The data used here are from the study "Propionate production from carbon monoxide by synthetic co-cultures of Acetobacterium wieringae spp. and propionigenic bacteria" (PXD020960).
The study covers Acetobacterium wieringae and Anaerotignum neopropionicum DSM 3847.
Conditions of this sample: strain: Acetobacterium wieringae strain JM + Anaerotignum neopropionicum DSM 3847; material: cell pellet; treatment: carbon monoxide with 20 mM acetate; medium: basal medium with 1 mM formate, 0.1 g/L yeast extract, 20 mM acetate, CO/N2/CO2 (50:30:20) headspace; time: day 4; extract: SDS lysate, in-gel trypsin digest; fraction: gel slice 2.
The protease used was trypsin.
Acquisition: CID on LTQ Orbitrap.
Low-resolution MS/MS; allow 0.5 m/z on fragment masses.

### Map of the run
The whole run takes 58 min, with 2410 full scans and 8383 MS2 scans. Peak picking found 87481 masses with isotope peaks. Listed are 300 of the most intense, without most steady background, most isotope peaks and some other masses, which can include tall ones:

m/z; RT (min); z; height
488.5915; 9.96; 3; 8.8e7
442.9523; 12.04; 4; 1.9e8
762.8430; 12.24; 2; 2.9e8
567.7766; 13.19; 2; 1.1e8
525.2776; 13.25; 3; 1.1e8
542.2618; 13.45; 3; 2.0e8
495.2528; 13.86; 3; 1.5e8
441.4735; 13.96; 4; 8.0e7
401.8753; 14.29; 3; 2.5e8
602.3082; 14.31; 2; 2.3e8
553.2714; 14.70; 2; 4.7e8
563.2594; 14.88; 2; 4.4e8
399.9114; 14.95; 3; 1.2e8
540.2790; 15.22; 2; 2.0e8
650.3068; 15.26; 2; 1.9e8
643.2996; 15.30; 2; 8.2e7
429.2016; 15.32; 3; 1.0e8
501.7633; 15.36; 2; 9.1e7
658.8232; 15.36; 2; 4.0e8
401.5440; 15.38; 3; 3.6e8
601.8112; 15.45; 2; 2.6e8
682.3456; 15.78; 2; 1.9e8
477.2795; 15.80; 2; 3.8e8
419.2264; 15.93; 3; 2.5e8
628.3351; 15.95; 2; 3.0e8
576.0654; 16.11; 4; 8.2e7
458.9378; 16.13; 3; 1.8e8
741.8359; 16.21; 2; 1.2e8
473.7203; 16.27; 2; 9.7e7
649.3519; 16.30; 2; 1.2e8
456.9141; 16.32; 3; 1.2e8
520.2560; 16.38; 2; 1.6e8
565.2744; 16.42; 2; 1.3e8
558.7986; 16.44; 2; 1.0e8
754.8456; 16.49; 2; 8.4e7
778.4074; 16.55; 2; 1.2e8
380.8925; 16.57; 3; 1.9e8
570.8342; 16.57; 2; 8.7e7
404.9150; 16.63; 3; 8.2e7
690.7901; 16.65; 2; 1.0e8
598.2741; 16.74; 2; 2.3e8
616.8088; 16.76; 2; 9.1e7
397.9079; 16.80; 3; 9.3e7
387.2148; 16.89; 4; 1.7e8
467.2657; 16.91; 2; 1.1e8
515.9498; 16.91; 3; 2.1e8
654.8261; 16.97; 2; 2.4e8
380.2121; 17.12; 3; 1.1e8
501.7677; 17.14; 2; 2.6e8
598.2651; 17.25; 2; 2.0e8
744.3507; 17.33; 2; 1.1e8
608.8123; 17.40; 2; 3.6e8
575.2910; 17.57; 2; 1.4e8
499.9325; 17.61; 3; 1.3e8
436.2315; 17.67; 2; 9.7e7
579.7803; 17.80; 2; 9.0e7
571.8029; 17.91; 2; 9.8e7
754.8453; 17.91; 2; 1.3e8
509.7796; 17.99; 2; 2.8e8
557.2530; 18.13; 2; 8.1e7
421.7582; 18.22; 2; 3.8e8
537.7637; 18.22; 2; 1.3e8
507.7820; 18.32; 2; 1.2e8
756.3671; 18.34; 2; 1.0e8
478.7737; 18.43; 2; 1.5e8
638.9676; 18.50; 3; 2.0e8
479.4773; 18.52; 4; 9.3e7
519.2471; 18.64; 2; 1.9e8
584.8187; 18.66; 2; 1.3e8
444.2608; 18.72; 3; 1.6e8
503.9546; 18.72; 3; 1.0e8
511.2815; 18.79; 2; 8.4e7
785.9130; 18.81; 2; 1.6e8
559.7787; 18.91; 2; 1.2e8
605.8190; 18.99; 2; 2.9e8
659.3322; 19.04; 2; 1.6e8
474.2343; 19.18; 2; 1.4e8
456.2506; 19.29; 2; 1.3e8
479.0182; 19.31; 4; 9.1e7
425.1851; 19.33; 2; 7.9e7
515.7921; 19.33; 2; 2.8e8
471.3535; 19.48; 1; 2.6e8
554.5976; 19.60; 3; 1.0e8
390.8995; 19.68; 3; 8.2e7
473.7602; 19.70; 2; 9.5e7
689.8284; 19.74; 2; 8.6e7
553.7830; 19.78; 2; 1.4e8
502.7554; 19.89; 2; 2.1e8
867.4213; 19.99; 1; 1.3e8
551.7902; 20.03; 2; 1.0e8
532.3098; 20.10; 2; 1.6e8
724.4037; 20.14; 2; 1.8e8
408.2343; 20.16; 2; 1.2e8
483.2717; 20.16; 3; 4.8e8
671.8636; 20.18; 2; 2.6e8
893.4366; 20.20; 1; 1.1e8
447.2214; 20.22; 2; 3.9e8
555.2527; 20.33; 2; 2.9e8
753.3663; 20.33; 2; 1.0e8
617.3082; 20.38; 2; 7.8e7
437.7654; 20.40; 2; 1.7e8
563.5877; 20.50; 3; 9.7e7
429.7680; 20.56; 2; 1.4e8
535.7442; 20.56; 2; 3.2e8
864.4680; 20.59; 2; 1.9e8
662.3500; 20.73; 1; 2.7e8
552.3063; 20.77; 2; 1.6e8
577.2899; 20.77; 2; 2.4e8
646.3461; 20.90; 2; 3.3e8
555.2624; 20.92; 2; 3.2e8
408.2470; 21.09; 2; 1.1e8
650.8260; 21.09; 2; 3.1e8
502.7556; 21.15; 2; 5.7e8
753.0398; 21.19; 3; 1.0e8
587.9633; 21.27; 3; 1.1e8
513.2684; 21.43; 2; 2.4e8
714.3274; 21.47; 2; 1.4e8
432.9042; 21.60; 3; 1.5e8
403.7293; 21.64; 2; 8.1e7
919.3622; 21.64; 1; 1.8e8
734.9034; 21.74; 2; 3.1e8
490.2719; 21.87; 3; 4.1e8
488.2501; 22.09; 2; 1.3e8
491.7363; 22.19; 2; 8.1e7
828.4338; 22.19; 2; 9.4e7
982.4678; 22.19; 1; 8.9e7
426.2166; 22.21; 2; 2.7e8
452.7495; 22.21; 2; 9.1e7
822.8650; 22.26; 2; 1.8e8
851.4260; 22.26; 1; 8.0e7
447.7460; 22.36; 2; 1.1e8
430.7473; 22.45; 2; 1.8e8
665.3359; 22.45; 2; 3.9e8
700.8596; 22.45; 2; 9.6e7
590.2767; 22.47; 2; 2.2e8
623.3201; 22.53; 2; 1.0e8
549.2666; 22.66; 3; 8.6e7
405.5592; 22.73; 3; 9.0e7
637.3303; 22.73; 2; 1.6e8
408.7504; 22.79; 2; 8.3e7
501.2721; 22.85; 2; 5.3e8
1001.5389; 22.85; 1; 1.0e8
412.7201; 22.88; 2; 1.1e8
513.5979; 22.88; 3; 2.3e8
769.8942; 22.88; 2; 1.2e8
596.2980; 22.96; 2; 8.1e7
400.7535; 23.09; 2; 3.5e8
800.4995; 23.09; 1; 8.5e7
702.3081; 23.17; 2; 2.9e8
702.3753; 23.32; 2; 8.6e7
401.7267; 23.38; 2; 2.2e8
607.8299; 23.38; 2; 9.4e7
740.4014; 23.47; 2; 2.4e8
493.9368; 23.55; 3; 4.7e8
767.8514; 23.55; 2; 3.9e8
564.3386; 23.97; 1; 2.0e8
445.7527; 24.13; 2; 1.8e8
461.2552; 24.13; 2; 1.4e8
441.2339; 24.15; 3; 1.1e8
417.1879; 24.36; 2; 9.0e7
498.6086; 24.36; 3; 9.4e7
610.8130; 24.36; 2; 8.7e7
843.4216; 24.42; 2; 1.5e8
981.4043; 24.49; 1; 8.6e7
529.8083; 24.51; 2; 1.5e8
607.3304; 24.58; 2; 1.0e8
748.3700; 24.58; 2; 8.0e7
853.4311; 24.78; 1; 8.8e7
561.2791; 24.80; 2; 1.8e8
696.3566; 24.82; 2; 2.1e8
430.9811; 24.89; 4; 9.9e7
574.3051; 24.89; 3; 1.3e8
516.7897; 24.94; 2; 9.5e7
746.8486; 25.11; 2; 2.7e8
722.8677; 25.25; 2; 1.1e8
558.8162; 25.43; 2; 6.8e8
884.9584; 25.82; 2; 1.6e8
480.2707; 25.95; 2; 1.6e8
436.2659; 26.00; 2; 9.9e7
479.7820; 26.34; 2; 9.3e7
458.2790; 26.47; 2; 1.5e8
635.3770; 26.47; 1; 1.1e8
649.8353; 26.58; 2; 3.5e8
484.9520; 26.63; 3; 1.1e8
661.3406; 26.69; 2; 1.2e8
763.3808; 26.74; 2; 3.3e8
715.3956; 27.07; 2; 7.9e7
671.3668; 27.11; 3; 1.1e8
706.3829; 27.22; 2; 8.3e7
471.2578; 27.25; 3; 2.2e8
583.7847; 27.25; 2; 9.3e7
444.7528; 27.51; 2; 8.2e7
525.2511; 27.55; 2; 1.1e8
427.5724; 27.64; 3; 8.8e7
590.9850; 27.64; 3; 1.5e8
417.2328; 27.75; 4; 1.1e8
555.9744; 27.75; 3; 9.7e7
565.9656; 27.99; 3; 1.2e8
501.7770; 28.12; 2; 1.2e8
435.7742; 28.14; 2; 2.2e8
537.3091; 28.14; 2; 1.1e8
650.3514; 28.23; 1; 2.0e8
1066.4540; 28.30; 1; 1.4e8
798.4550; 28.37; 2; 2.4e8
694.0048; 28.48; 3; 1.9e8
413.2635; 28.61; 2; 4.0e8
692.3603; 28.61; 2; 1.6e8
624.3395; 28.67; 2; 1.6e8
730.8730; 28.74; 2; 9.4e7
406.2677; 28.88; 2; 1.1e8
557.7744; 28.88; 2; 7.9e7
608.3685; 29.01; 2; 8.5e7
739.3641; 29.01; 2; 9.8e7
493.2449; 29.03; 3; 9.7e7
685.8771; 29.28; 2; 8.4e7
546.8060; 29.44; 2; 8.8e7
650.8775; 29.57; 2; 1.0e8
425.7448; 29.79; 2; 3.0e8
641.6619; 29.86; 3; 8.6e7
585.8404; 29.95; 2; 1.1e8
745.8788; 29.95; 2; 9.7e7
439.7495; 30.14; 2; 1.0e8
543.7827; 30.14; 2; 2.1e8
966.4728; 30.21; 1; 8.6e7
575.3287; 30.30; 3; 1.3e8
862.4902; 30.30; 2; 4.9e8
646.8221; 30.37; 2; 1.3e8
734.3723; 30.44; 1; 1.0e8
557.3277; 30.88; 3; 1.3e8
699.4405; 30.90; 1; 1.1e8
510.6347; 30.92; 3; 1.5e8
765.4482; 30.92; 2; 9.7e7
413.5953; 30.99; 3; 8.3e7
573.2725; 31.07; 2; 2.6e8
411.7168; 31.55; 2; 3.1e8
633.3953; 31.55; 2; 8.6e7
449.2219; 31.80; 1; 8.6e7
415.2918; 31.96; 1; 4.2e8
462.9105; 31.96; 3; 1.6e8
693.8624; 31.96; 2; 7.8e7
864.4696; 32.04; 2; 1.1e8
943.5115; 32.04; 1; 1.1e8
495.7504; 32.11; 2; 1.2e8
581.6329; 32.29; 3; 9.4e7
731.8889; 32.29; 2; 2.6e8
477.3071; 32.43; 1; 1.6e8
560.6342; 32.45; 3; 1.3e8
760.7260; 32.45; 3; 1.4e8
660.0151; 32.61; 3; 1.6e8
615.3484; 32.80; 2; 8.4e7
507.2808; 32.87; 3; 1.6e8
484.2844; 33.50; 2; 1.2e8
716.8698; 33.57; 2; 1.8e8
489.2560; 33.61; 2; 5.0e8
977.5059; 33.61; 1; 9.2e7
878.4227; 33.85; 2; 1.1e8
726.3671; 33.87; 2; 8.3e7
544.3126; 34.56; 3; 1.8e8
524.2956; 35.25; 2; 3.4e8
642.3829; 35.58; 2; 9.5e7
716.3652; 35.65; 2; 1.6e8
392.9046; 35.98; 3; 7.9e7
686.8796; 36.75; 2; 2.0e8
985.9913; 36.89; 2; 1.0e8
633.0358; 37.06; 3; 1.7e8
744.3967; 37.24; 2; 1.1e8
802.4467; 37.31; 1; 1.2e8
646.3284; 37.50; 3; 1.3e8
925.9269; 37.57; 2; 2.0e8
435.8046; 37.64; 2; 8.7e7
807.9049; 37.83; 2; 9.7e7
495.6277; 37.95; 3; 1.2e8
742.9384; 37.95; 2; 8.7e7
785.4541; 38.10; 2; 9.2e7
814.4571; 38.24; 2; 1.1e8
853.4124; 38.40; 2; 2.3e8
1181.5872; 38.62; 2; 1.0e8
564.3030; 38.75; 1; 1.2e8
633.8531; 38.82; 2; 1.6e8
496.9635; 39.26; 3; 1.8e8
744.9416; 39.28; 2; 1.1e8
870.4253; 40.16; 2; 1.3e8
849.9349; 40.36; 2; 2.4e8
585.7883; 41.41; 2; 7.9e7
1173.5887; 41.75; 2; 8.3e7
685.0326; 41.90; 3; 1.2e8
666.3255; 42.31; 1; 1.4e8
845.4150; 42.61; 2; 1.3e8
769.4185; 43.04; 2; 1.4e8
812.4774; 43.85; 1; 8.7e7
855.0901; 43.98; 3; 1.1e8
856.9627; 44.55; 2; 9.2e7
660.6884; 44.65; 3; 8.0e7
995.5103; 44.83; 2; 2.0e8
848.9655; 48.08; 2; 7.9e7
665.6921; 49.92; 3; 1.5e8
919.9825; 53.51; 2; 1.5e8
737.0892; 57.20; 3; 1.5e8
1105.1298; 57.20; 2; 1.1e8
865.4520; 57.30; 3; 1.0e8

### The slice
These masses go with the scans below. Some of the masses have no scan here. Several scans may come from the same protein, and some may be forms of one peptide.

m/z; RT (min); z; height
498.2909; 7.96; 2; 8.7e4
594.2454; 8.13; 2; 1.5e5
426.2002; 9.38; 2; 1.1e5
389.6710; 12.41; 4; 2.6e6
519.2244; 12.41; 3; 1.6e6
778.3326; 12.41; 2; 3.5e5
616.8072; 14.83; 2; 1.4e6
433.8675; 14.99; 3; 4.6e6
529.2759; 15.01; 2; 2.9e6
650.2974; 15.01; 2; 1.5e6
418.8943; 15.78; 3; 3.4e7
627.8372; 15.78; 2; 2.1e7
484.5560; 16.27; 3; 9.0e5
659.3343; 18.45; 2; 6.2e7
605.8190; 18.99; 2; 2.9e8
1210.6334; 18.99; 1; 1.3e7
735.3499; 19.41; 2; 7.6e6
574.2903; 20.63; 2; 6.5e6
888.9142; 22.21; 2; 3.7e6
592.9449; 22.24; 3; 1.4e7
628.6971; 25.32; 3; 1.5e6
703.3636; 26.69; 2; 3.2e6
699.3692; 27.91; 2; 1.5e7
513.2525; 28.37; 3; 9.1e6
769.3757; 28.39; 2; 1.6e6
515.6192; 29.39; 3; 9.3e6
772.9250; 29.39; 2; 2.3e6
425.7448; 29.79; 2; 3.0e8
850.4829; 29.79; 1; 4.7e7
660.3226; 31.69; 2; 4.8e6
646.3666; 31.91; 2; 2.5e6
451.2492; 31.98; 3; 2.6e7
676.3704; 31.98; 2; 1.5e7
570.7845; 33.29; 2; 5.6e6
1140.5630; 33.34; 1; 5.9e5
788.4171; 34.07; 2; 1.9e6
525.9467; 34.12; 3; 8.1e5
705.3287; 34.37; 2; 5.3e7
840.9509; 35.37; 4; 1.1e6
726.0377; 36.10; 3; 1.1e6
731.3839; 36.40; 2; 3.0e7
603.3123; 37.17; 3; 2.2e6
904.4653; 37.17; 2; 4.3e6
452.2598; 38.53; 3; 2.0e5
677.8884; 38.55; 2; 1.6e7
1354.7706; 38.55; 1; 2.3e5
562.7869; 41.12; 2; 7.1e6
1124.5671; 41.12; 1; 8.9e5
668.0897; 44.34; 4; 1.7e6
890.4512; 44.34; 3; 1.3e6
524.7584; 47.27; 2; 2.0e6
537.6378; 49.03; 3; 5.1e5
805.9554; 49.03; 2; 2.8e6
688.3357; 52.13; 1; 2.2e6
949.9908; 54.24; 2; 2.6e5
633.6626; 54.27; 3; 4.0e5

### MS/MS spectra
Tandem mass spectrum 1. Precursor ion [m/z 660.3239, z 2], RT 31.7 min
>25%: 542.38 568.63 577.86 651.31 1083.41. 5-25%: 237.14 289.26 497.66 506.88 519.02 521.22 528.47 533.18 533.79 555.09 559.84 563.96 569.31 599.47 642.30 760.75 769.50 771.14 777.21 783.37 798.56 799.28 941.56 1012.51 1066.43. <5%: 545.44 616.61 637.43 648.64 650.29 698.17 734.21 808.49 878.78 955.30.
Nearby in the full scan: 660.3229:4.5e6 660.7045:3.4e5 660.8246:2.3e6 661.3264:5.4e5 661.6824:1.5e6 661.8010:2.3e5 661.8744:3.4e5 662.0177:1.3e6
First choice: QVHGVTFGDAAAF, probability 99%
Fragment ions:
237.14 y2
698.17 y7
799.28 y8
955.30 y10
521.22 b5
769.50 b7
941.56 b9
1012.51 b10
506.88 b10(2+)
1083.41 b11
542.38 b11(2+)
577.86 b12(2+)
533.18 y6-18
808.49 b8-18
1066.43 b11-17
651.31 p-18(2+)

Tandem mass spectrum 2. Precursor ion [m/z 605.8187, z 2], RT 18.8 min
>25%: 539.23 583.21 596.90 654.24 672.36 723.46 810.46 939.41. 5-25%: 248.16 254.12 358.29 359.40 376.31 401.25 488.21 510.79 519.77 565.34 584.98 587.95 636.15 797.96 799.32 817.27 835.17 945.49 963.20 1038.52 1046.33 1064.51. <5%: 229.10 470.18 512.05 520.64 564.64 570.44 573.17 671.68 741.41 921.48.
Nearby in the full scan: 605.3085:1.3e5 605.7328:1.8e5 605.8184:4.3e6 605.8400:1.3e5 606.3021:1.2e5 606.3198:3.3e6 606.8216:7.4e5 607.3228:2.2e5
First choice: ATVESLAYQTK, probability 99%
Fragment ions:
248.16 y2
376.31 y3
539.23 y4
723.46 y6
810.46 y7
939.41 y8
1038.52 y9
519.77 y9(2+)
570.44 y10(2+)
401.25 b4
488.21 b5
672.36 b7
1064.51 b10
358.29 y3-18
921.48 y8-18
510.79 y9-18(2+)
254.12 b3-18
470.18 b5-18
583.21 b6-18
654.24 b7-18
945.49 b9-18
596.90 p-18(2+)

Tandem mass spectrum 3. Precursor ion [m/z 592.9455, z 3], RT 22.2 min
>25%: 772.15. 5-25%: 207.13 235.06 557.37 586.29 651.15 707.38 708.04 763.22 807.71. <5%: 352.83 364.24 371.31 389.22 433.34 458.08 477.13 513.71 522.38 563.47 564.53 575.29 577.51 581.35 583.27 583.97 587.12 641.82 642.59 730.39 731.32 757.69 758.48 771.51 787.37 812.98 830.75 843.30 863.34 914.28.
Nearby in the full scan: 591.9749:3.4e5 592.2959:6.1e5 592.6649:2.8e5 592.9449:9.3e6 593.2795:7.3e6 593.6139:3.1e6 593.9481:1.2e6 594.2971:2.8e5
First choice: YAELEGAEAIC[+57.0215]HGATGK, probability 99%
Fragment ions:
730.39 y7
458.08 y9(2+)
522.38 y10(2+)
586.29 y12(2+)
651.15 y13(2+)
707.38 y14(2+)
772.15 y15(2+)
807.71 y16(2+)
235.06 b2
364.24 b3
477.13 b4
863.34 b8
641.82 y13-18(2+)
207.13 a2
763.22 y15-18(2+) or y15-17(2+)
731.32 y7 13C

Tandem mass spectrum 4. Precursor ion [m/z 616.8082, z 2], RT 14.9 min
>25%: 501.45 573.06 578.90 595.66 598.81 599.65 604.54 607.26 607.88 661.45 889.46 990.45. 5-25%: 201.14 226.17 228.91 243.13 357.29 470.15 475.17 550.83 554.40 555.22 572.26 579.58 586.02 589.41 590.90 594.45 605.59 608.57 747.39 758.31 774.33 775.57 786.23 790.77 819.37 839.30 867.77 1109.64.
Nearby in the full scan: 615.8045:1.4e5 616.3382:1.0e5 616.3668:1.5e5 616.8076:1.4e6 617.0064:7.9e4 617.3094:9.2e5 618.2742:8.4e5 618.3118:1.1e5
First choice: NQTDIGETINK, probability 99%
Fragment ions:
475.17 y4
604.54 y5
661.45 y6
774.33 y7
889.46 y8
990.45 y9
243.13 b2
572.26 b5
758.31 b7
357.29 y3-17
550.83 y10-18(2+)
226.17 b2-17
554.40 b5-18
555.22 b5-17
607.88 p-18(2+)
605.59 y5 13C

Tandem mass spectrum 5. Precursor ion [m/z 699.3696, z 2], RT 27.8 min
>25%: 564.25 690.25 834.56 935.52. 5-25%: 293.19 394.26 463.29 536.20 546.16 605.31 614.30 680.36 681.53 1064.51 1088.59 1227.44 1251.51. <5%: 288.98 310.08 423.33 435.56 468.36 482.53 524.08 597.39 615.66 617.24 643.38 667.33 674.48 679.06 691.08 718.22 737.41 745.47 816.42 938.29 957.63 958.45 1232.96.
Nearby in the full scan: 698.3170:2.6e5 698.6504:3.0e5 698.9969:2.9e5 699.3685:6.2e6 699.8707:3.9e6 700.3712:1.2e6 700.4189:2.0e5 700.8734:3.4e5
First choice: GIYETPGGSILYK, probability 99%
Fragment ions:
310.08 y2
423.33 y3
680.36 y6
737.41 y7
834.56 y8
935.52 y9
468.36 y9(2+)
1064.51 y10
1227.44 y11
614.30 y11(2+)
463.29 b4
564.25 b5
718.22 b7
1088.59 b11
1251.51 b12
293.19 y2-17
816.42 y8-18
546.16 b5-18
643.38 b6-18
957.63 b10-18
605.31 y5-18 or y11-18(2+)
690.25 p-18(2+)

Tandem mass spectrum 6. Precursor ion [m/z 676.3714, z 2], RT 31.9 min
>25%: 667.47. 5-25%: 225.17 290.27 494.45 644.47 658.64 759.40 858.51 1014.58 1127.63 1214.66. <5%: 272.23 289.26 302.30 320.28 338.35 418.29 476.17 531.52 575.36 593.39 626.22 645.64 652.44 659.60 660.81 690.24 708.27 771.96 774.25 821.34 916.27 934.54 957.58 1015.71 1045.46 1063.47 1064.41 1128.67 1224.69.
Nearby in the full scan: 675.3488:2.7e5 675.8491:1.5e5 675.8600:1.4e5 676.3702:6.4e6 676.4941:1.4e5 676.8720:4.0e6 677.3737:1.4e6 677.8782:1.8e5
First choice: HSIGVVDLIENR, probability 99%
Fragment ions:
289.26 y2
418.29 y3
531.52 y4
644.47 y5
759.40 y6
858.51 y7
957.58 y8
1014.58 y9
1127.63 y10
1214.66 y11
225.17 b2
338.35 b3
494.45 b5
593.39 b6
708.27 b7
934.54 b9
1063.47 b10
272.23 y2-17
476.17 b5-18
575.36 b6-18
1045.46 b10-18
667.47 p-18(2+)
645.64 y5 13C
1015.71 y9 13C
1064.41 b10 13C
1128.67 y10 13C

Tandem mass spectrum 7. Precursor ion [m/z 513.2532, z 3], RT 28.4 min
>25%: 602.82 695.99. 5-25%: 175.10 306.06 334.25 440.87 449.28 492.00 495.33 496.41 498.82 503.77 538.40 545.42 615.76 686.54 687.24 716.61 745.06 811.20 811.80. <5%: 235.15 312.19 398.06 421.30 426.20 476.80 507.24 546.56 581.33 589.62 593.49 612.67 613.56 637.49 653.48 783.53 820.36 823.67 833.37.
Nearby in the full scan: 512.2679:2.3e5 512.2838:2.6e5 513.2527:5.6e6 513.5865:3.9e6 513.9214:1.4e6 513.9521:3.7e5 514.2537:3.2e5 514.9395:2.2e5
First choice: FWDGKADVTNAWK, probability 98%
Fragment ions:
833.37 y7
545.42 y10(2+)
602.82 y11(2+)
695.99 y12(2+)
334.25 b2
449.28 b3
820.36 b7
306.06 a2
421.30 a3

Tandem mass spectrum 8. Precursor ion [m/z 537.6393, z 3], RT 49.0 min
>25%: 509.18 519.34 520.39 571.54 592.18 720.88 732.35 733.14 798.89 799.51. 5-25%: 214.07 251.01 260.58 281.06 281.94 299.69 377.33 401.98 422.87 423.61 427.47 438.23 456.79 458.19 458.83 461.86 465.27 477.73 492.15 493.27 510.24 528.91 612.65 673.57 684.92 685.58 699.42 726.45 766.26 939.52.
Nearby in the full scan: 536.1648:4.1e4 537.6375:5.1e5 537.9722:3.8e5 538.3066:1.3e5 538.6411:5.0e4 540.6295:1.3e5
First choice: NLSIEEILQLPDVK, probability 90%
Fragment ions:
458.19 y4
571.54 y5
699.42 y6
799.51 b7
456.79 b8(2+)
520.39 b9(2+)

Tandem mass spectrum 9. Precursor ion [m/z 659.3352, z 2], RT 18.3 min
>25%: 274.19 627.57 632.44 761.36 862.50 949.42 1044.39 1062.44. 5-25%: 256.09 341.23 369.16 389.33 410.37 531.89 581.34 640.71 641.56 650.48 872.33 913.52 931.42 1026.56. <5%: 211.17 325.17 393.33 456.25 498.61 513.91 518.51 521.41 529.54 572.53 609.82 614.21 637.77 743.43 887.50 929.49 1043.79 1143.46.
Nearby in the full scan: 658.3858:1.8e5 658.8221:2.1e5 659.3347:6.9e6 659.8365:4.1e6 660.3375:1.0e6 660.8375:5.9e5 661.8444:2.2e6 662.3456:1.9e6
First choice: VGVLSTENEDVR, probability 99%
Fragment ions:
274.19 y2
389.33 y3
632.44 y5
761.36 y6
862.50 y7
949.42 y8
1062.44 y9
531.89 y9(2+)
581.34 y10(2+)
609.82 y11(2+)
369.16 b4
456.25 b5
929.49 b9
1044.39 b10
614.21 y5-18
743.43 y6-18
931.42 y8-18
1026.56 b10-18
341.23 a4
650.48 p-18(2+)

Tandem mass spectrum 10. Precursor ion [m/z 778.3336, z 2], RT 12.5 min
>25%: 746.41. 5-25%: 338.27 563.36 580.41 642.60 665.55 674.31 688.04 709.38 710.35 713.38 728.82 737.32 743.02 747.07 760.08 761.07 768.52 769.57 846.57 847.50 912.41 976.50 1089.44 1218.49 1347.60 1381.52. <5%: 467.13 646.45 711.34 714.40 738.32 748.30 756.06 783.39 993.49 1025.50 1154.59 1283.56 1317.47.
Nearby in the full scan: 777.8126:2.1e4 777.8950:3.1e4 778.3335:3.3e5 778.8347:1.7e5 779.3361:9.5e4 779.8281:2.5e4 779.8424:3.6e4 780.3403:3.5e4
First choice: AHEELEHM[+15.9949]C[+57.0215]LDR, probability 99%
Fragment ions:
563.36 y4
847.50 y6
976.50 y7
1089.44 y8
1218.49 y9
1347.60 y10
674.31 y10(2+)
743.02 y11(2+)
338.27 b3
467.13 b4
580.41 b5
709.38 b6
846.57 b7
993.49 b8
1381.52 b11

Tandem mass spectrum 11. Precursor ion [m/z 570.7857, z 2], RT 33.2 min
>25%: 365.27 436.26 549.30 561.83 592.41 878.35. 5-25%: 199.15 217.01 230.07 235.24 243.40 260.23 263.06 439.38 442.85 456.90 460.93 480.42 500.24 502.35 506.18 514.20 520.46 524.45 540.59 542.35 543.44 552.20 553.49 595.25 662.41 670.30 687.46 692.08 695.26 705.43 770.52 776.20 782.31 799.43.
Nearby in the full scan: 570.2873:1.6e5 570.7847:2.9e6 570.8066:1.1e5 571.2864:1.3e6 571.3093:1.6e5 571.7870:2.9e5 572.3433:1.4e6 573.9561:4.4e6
First choice: DFSEIIAM[+15.9949]AK, probability 99%
Fragment ions:
365.27 y3
436.26 y4
549.30 y5
662.41 y6
878.35 y8
263.06 b2
592.41 b5
705.43 b6
687.46 b6-18
235.24 a2
561.83 p-18(2+)

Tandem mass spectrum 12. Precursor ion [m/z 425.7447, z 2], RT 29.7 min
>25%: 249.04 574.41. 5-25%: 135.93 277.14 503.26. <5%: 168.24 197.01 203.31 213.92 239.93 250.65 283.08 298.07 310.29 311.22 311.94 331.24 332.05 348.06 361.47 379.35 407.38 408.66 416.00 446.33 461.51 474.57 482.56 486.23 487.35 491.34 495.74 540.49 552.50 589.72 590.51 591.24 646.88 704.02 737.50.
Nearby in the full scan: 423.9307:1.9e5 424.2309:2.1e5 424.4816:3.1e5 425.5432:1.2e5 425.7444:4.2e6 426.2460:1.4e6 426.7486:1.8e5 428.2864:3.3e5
First choice: LYAGWLK, probability 99%
Fragment ions:
446.33 y3
503.26 y4
574.41 y5
737.50 y6
277.14 b2
486.23 y4-17
249.04 a2
135.93 immonium Y

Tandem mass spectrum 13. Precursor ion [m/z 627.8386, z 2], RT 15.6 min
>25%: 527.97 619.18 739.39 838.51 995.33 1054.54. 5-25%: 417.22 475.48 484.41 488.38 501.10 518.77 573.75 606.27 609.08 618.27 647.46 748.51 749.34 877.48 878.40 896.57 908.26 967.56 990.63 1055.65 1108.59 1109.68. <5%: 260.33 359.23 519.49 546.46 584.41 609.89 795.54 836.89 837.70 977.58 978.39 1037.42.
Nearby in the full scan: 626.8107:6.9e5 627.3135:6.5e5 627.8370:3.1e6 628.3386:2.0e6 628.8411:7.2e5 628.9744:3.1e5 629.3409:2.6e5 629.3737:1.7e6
First choice: SISEVNHEVLK, probability 99%
Fragment ions:
359.23 y3
488.38 y4
739.39 y6
838.51 y7
967.56 y8
484.41 y8(2+)
1054.54 y9
527.97 y9(2+)
584.41 y10(2+)
417.22 b4
896.57 b8
1108.59 b10
518.77 y9-18(2+)
977.58 b9-18
619.18 p-18(2+)
1055.65 y9 13C
1109.68 b10 13C

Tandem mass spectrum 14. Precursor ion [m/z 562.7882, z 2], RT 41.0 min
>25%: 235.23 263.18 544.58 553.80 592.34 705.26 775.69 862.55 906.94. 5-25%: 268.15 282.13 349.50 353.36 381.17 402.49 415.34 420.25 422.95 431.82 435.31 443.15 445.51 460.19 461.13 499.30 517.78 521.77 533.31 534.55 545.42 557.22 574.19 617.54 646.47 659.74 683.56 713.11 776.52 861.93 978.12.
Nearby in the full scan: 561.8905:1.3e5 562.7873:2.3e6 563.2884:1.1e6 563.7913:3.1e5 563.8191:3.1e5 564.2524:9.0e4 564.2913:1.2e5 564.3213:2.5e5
Against scan 11, the neutral mass is about 16.00 Da lighter. Recurring here: scan 11's b2, b5 and b6. Shifted by that mass: that scan's y3 to 349.50, y4 to 420.25, y5 to 533.31, y6 to 646.47, y8 to 862.55.
First choice: DFSEIIAMAK, probability 99%
Fragment ions:
349.50 y3
420.25 y4
533.31 y5
646.47 y6
775.69 y7
862.55 y8
431.82 y8(2+)
263.18 b2
592.34 b5
705.26 b6
422.95 y8-18(2+)
574.19 b5-18
235.23 a2
553.80 p-18(2+)

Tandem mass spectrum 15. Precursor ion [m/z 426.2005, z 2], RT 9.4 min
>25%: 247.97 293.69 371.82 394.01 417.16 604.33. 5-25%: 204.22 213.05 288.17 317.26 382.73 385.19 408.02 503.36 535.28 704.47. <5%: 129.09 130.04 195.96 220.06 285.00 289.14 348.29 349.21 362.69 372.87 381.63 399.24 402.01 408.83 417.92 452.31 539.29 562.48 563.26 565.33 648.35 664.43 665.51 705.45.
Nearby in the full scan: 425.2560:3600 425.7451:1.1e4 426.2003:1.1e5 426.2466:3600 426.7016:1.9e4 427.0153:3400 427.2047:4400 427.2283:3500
First choice: SC[+57.0215]TADIGK, probability 99%
Fragment ions:
204.22 y2
317.26 y3
503.36 y5
604.33 y6
382.73 y7(2+)
247.97 b2
349.21 b3
535.28 b5
648.35 b6
129.09 y1-18
293.69 y6-18(2+)
220.06 a2
417.16 p-18(2+)

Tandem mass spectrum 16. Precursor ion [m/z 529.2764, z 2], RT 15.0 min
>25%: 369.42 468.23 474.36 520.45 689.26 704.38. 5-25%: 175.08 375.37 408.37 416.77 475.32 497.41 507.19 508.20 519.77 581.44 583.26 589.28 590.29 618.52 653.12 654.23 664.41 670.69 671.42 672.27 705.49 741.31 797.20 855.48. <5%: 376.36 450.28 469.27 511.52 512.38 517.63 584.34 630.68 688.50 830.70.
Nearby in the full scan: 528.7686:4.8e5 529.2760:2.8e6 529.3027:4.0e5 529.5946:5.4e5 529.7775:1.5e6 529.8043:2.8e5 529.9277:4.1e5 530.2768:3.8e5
First choice: TTNC[+57.0215]IVPPR, probability 99%
Fragment ions:
369.42 y3
468.23 y4
581.44 y5
741.31 y6
689.26 b6
450.28 y4-18
671.42 b6-18
520.45 p-18(2+)
469.27 y4 13C

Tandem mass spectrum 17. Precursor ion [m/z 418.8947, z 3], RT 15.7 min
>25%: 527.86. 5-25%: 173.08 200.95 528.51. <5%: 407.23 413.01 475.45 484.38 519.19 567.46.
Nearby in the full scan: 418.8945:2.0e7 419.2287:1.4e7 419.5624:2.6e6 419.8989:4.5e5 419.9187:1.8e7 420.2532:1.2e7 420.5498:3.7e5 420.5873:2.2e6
First choice: SISEVNHEVLK, probability 60%; anything else, probability 40%
Fragment ions:
484.38 y8(2+)
527.86 y9(2+)
200.95 b2
173.08 a2

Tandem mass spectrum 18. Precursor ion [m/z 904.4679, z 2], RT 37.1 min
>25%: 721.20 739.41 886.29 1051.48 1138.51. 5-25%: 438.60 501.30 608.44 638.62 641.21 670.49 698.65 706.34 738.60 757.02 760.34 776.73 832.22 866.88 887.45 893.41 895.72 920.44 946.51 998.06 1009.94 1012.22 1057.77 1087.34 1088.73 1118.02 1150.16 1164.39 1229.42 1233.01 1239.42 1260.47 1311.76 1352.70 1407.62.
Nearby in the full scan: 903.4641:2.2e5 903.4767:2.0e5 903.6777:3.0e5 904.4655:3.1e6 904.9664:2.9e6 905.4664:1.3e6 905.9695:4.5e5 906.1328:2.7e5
First choice: AVITALTSPFYNEEPR, probability 90%
Fragment ions:
1051.48 y8
1138.51 y9
1239.42 y10
1352.70 y11
670.49 b7
1407.62 b13
739.41 b8-18
895.72 p-18(2+)

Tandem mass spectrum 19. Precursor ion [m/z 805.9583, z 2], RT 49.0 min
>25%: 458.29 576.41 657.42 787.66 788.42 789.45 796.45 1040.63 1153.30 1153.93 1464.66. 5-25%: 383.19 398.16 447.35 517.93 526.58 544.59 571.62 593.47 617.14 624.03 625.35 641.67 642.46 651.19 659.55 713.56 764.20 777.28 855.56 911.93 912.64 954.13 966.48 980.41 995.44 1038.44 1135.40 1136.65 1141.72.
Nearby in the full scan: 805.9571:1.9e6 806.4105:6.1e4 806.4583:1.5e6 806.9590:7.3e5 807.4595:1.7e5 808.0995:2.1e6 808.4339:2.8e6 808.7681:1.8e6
First choice: NLSIEEILQLPDVK, probability 90%
Fragment ions:
458.29 y4
571.62 y5
912.64 b8
1040.63 b9
1153.93 b10
1464.66 b13
796.45 p-18(2+)

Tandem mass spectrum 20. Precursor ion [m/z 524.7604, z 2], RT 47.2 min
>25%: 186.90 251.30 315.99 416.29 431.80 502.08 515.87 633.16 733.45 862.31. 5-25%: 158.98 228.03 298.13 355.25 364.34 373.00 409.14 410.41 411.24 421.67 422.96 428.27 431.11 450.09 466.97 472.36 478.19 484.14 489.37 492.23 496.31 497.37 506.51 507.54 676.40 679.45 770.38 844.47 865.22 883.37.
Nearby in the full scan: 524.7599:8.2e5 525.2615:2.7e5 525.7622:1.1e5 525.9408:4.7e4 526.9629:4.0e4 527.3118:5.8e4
First choice: DAEGFIHLF, probability 99%
Fragment ions:
416.29 y3
676.40 y5
733.45 y6
862.31 y7
431.80 y7(2+)
186.90 b2
315.99 b3
373.00 b4
633.16 b6
770.38 b7
883.37 b8
844.47 y7-18
298.13 b3-18
502.08 b5-18
865.22 b8-18
158.98 a2
492.23 a5
515.87 p-18(2+)

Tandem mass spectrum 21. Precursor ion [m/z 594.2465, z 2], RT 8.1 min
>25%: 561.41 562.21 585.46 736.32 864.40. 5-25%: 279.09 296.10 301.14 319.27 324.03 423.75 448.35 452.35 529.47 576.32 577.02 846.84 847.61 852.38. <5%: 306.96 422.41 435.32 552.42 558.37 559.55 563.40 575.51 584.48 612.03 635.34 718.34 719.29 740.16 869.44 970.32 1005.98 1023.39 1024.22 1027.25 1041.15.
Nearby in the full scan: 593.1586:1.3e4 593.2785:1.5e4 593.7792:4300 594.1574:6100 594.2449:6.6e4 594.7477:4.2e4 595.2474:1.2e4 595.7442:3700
First choice: C[+57.0215]YQC[+57.0215]QETAK, probability 99%
Fragment ions:
319.27 y3
448.35 y4
576.32 y5
736.32 y6
864.40 y7
324.03 b2
452.35 b3
740.16 b5
869.44 b6
970.32 b7
301.14 y3-18
558.37 y5-18
718.34 y6-18
423.75 y7-18(2+)
852.38 b6-17
1023.39 b8-18
296.10 a2
585.46 p-18(2+)
1024.22 b8-18 13C

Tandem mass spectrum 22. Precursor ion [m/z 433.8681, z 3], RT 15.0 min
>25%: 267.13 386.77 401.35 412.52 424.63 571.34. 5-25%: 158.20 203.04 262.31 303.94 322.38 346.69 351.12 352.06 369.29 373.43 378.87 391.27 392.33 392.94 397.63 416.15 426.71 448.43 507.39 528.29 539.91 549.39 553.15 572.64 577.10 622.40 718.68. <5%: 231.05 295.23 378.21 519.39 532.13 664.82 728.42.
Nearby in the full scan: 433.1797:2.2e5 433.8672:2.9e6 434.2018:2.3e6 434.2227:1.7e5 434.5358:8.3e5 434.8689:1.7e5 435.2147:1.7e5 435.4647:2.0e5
First choice: M[+15.9949]GWHPGVAGESR, probability 99%
Fragment ions:
262.31 y2
448.43 y4
519.39 y5
386.77 y8(2+)
577.10 y11(2+)
528.29 b4
426.71 b8(2+)
158.20 y1-17
391.27 y3 or b3

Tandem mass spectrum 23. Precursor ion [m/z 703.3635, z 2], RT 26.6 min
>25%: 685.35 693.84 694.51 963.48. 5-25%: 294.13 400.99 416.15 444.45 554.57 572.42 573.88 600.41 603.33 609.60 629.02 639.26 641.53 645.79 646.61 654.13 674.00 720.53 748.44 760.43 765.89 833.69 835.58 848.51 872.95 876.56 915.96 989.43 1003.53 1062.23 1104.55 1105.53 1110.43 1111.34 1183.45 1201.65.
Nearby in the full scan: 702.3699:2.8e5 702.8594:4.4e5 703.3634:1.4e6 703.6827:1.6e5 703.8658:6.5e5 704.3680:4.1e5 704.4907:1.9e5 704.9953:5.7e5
First choice: ENVVDYLRPDGK as its M+1 isotope, probability 99%
Fragment ions:
416.15 y4
572.42 y5
685.35 y6
848.51 y7
963.48 y8
720.53 b6
989.43 b8
1201.65 b10
1183.45 b10-18
693.84 p-18(2+)

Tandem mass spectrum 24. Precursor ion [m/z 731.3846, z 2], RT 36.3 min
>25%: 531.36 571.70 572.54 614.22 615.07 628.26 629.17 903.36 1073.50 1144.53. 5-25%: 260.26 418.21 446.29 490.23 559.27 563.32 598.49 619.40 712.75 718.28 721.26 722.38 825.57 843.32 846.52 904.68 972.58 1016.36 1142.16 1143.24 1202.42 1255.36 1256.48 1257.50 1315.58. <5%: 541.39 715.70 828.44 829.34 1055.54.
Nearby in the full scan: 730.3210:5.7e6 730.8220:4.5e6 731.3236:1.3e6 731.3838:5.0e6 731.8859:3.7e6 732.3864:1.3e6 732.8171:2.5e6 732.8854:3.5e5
First choice: FGIAGIGQVEDDIK, probability 99%
Fragment ions:
260.26 y2
490.23 y4
619.40 y5
718.28 y6
846.52 y7
903.36 y8
1016.36 y9
1073.50 y10
1144.53 y11
446.29 b5
559.27 b6
843.32 b9
972.58 b10
1202.42 b12
1315.58 b13
828.44 y7-18
829.34 y7-17
1055.54 y10-18
541.39 b6-18
418.21 a5
531.36 a6
722.38 p-18(2+)

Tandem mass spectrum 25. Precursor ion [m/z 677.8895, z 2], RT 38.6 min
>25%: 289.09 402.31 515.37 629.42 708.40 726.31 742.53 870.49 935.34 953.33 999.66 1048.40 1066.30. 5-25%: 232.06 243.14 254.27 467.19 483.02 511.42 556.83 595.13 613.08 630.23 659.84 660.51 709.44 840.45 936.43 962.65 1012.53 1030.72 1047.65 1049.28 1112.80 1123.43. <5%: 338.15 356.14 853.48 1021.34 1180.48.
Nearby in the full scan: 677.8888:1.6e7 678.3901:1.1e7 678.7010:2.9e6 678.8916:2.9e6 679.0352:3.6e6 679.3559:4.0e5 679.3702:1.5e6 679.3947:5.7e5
First choice: ELLEQLNIIGGR, probability 99%
Fragment ions:
232.06 y2
289.09 y3
402.31 y4
515.37 y5
629.42 y6
742.53 y7
870.49 y8
999.66 y9
1112.80 y10
556.83 y10(2+)
243.14 b2
356.14 b3
613.08 b5
726.31 b6
840.45 b7
953.33 b8
1123.43 b10
1180.48 b11
853.48 y8-17
338.15 b3-18
467.19 b4-18
595.13 b5-18
708.40 b6-18
1048.40 b9-18
630.23 y6 13C
1049.28 b9-18 13C

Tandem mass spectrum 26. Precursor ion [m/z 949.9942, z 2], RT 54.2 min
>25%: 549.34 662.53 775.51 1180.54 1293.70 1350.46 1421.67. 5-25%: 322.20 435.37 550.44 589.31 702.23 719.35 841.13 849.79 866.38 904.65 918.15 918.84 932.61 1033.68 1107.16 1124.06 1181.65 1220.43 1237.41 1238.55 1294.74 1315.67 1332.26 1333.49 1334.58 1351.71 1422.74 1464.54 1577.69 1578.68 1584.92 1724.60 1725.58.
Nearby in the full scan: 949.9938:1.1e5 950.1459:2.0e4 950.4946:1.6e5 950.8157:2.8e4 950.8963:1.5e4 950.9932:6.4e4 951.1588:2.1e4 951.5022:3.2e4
First choice: ISNYQLM[+15.9949]EELINLFR, probability 99%
Fragment ions:
322.20 y2
435.37 y3
549.34 y4
662.53 y5
775.51 y6
904.65 y7
1033.68 y8
1180.54 y9
1293.70 y10
1421.67 y11
1584.92 y12
849.79 y13(2+)
719.35 b6
866.38 b7
1237.41 b10
1350.46 b11
1464.54 b12
1577.69 b13
1724.60 b14
841.13 y13-18(2+)
589.31 b5-17
702.23 b6-17
1220.43 b10-17
1333.49 b11-17
550.44 y4 13C
1181.65 y9 13C
1238.55 b10 13C
1294.74 y10 13C
1334.58 b11-17 13C
1422.74 y11 13C
1578.68 b13 13C
1725.58 b14 13C

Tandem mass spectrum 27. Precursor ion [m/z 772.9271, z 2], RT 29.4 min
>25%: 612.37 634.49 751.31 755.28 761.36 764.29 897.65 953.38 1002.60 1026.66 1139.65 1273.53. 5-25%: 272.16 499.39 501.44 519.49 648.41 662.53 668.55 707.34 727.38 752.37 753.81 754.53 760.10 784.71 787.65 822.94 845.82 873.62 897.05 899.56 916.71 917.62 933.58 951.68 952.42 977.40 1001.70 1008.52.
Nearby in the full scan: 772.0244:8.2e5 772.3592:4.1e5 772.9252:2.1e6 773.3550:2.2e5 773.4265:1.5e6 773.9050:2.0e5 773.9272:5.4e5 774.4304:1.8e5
First choice: YNKLELGDIGGIPR, probability 99%
Fragment ions:
272.16 y2
499.39 y5
612.37 y6
727.38 y7
784.71 y8
897.65 y9
1026.66 y10
1139.65 y11
634.49 y12(2+)
519.49 b4
648.41 b5
761.36 b6
933.58 b8
1273.53 b12
501.44 b4-18
764.29 p-18(2+)

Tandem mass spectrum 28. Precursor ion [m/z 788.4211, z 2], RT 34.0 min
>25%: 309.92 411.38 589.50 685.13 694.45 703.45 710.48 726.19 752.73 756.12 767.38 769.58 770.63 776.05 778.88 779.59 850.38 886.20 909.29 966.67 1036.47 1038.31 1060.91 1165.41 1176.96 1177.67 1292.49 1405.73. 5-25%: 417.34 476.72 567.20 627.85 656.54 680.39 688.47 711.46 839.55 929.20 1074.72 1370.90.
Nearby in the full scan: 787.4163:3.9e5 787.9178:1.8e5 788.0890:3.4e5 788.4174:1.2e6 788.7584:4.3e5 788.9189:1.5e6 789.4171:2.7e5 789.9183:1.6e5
First choice: AVIDPQLLDAETKY, probability 99%
Fragment ions:
309.92 y2
726.19 y6
839.55 y7
476.72 y8(2+)
1177.67 y10
589.50 y10(2+)
1292.49 y11
1405.73 y12
703.45 y12(2+)
752.73 y13(2+)
850.38 b8
1036.47 b10
1165.41 b11
411.38 y3 or y7-18(2+)
779.59 p-18(2+)

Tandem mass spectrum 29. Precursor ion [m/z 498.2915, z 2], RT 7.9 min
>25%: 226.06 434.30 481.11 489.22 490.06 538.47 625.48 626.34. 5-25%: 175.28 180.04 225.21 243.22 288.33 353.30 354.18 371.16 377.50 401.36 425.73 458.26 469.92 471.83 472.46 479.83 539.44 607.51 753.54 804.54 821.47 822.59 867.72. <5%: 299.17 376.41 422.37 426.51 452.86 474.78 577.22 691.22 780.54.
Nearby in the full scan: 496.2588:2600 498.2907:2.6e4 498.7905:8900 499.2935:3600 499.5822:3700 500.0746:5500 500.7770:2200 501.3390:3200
First choice: GANKSHLIR, probability 99%
Fragment ions:
175.28 y1
288.33 y2
401.36 y3
538.47 y4
625.48 y5
753.54 y6
377.50 y6(2+)
867.72 y7
434.30 y7(2+)
469.92 y8(2+)
243.22 b3
371.16 b4
458.26 b5
821.47 b8
607.51 y5-18
225.21 b3-18
353.30 b4-18
804.54 b8-17
489.22 p-18(2+)
539.44 y4 13C
626.34 y5 13C

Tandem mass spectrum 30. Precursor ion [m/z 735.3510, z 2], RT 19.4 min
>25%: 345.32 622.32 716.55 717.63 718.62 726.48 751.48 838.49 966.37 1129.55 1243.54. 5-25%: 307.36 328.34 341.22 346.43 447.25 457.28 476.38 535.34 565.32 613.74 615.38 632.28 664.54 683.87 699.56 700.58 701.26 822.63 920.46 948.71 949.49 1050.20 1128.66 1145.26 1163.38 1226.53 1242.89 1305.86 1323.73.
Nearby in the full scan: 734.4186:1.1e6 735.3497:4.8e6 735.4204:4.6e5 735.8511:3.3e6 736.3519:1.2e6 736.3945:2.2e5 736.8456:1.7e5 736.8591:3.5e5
First choice: LINYQSSEDIC[+57.0215]K, probability 99%
Fragment ions:
307.36 y2
535.34 y4
664.54 y5
751.48 y6
838.49 y7
966.37 y8
1129.55 y9
565.32 y9(2+)
1243.54 y10
622.32 y10(2+)
341.22 b3
632.28 b5
1163.38 b10
1323.73 b11
949.49 y8-17
1226.53 y10-17
615.38 b5-17
701.26 b6-18
476.38 a4
726.48 p-18(2+)

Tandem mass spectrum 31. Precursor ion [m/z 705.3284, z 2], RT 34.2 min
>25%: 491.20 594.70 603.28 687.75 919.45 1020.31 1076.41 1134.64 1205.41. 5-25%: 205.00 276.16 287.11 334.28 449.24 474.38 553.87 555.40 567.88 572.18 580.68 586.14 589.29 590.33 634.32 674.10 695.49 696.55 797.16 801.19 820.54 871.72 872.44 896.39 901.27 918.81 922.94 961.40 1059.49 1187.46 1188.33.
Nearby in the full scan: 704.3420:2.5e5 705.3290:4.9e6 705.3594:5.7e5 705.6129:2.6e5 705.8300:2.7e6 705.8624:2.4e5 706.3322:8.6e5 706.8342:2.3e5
Relative to scan 7, this peptide measures about 128.10 Da lighter. Shared peaks include that scan's b2, b3 and b7.
First choice: FWDGKADVTNAW, probability 99%
Fragment ions:
205.00 y1
276.16 y2
491.20 y4
961.40 y9
1076.41 y10
334.28 b2
449.24 b3
634.32 b5
820.54 b7
919.45 b8
1020.31 b9
1134.64 b10
567.88 b10(2+)
1205.41 b11
603.28 b11(2+)
572.18 y5-18
1059.49 y10-17
901.27 b8-18
1187.46 b11-18
696.55 p-18(2+)

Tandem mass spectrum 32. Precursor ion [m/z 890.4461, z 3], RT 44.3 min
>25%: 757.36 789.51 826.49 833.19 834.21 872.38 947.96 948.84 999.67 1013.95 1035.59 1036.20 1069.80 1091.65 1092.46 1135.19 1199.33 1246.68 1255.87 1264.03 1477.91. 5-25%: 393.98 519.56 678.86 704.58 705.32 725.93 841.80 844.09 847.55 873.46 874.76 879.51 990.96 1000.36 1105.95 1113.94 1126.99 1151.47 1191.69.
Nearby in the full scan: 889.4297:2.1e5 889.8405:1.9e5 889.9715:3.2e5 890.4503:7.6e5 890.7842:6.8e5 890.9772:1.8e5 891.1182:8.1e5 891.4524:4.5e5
First choice: ATVESLAYQTKDVLDAMEKDSNIK, probability 90%
Fragment ions:
704.58 y6
1035.59 y9
1477.91 y13
999.67 y17(2+)
1091.65 y19(2+)
1135.19 y20(2+)
757.36 y20(3+)
1246.68 y11-17
833.19 y22(3+) or y7

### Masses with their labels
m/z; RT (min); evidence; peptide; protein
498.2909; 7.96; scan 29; GANKSHLIR; glpK
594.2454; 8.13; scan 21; C[+57.0215]YQC[+57.0215]QETAK; Hydroxylamine reductase (A0A136WGP4)
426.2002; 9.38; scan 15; SC[+57.0215]TADIGK; Exopolyphosphatase (A0ABY6H9Q2)
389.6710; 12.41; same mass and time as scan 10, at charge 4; AHEELEHM[+15.9949]C[+57.0215]LDR; argG
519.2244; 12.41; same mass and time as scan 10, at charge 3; AHEELEHM[+15.9949]C[+57.0215]LDR; argG
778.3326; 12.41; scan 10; AHEELEHM[+15.9949]C[+57.0215]LDR; argG
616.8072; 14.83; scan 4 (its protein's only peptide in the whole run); NQTDIGETINK; site-specific DNA-methyltransferase (adenine-specific) (A0A5D0WJF5) (rests on one peptide)
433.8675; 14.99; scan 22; M[+15.9949]GWHPGVAGESR; Exopolyphosphatase (A0ABY6H9Q2)
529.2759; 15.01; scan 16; TTNC[+57.0215]IVPPR; Hydroxylamine reductase (A0A136WGP4)
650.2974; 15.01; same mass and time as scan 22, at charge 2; M[+15.9949]GWHPGVAGESR; Exopolyphosphatase (A0ABY6H9Q2)
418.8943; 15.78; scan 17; SISEVNHEVLK (uncertain); Hydroxylamine reductase (A0A136WGP4), if the peptide is right
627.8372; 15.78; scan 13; SISEVNHEVLK; Hydroxylamine reductase (A0A136WGP4)
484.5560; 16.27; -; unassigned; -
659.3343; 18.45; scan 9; VGVLSTENEDVR; Hydroxylamine reductase (A0A136WGP4)
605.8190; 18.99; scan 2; ATVESLAYQTK; glpK
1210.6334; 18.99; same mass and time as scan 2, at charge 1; ATVESLAYQTK; glpK
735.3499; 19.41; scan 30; LINYQSSEDIC[+57.0215]K; Twitching motility protein PilT (A0A5D0WIJ7)
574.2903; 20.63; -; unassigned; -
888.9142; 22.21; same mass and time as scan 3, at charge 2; YAELEGAEAIC[+57.0215]HGATGK; argG
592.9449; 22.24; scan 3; YAELEGAEAIC[+57.0215]HGATGK; argG
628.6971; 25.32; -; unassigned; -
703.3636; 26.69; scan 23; ENVVDYLRPDGK as its M+1 isotope; metK
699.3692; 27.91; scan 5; GIYETPGGSILYK; argG
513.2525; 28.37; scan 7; FWDGKADVTNAWK; glpK
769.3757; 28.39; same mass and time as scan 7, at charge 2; FWDGKADVTNAWK; glpK
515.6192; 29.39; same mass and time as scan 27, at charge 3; YNKLELGDIGGIPR; Hydroxylamine reductase (A0A136WGP4)
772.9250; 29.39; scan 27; YNKLELGDIGGIPR; Hydroxylamine reductase (A0A136WGP4)
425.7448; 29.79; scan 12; LYAGWLK; glpK
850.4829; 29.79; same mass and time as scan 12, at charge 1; LYAGWLK; glpK
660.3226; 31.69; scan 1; QVHGVTFGDAAAF; Hydroxylamine reductase (A0A136WGP4)
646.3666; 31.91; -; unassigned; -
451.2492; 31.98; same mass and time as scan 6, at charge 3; HSIGVVDLIENR; argG
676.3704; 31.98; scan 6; HSIGVVDLIENR; argG
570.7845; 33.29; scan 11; DFSEIIAM[+15.9949]AK; Hydroxylamine reductase (A0A136WGP4)
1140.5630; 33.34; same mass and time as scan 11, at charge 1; DFSEIIAM[+15.9949]AK; Hydroxylamine reductase (A0A136WGP4)
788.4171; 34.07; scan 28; AVIDPQLLDAETKY; metK
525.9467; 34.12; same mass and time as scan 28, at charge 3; AVIDPQLLDAETKY; metK
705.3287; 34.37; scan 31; FWDGKADVTNAW; glpK
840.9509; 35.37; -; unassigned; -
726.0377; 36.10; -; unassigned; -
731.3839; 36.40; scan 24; FGIAGIGQVEDDIK; Hydroxylamine reductase (A0A136WGP4)
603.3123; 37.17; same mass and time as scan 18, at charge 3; AVITALTSPFYNEEPR; pgi
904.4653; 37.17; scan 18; AVITALTSPFYNEEPR; pgi
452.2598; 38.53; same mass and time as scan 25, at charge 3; ELLEQLNIIGGR; argG
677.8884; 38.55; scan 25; ELLEQLNIIGGR; argG
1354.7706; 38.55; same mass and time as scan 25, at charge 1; ELLEQLNIIGGR; argG
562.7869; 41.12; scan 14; DFSEIIAMAK; Hydroxylamine reductase (A0A136WGP4)
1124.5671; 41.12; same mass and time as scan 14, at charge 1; DFSEIIAMAK; Hydroxylamine reductase (A0A136WGP4)
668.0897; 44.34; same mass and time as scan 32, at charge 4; ATVESLAYQTKDVLDAMEKDSNIK; glpK
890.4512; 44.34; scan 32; ATVESLAYQTKDVLDAMEKDSNIK; glpK
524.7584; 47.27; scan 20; DAEGFIHLF; argG
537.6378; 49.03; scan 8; NLSIEEILQLPDVK; Exopolyphosphatase (A0ABY6H9Q2)
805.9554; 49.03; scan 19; NLSIEEILQLPDVK; Exopolyphosphatase (A0ABY6H9Q2)
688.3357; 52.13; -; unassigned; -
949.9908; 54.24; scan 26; ISNYQLM[+15.9949]EELINLFR; Exopolyphosphatase (A0ABY6H9Q2)
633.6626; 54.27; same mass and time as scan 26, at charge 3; ISNYQLM[+15.9949]EELINLFR; Exopolyphosphatase (A0ABY6H9Q2)

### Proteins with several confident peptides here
- Scans 1, 9, 11, 13, 14, 16, 21, 24 and 27: 8 peptides of Hydroxylamine reductase (hcp_2, A0A136WGP4, Anaerotignum neopropionicum). These scans cover residues 5-13, 56-66, 99-111, 126-137, 302-310, 341-350, 430-443 and 525-538 of its 543 residues. Scan 17 may belong here too.
- Scans 2, 7, 12, 29, 31 and 32: 6 peptides of Glycerol kinase (glpK, A0A5D0WH57). These scans cover residues 366-398, 449-461 and 478-484 of its 496 residues.
- Scans 3, 5, 6, 10, 20 and 25: 6 peptides of Argininosuccinate synthase (argG, A0A1F2PKQ5). These scans cover residues 104-120, 240-263, 271-295 and 378-386 of its 405 residues.
- Scans 8, 15, 19, 22 and 26: 4 peptides of Exopolyphosphatase (LNN31_10490, A0ABY6H9Q2). These scans cover residues 71-82, 151-179 and 259-266 of its 303 residues.
- Scans 23 and 28: 2 peptides of S-adenosylmethionine synthase (metK, A0A5D0WH48). These scans cover residues 164-175 and 219-232 of its 392 residues.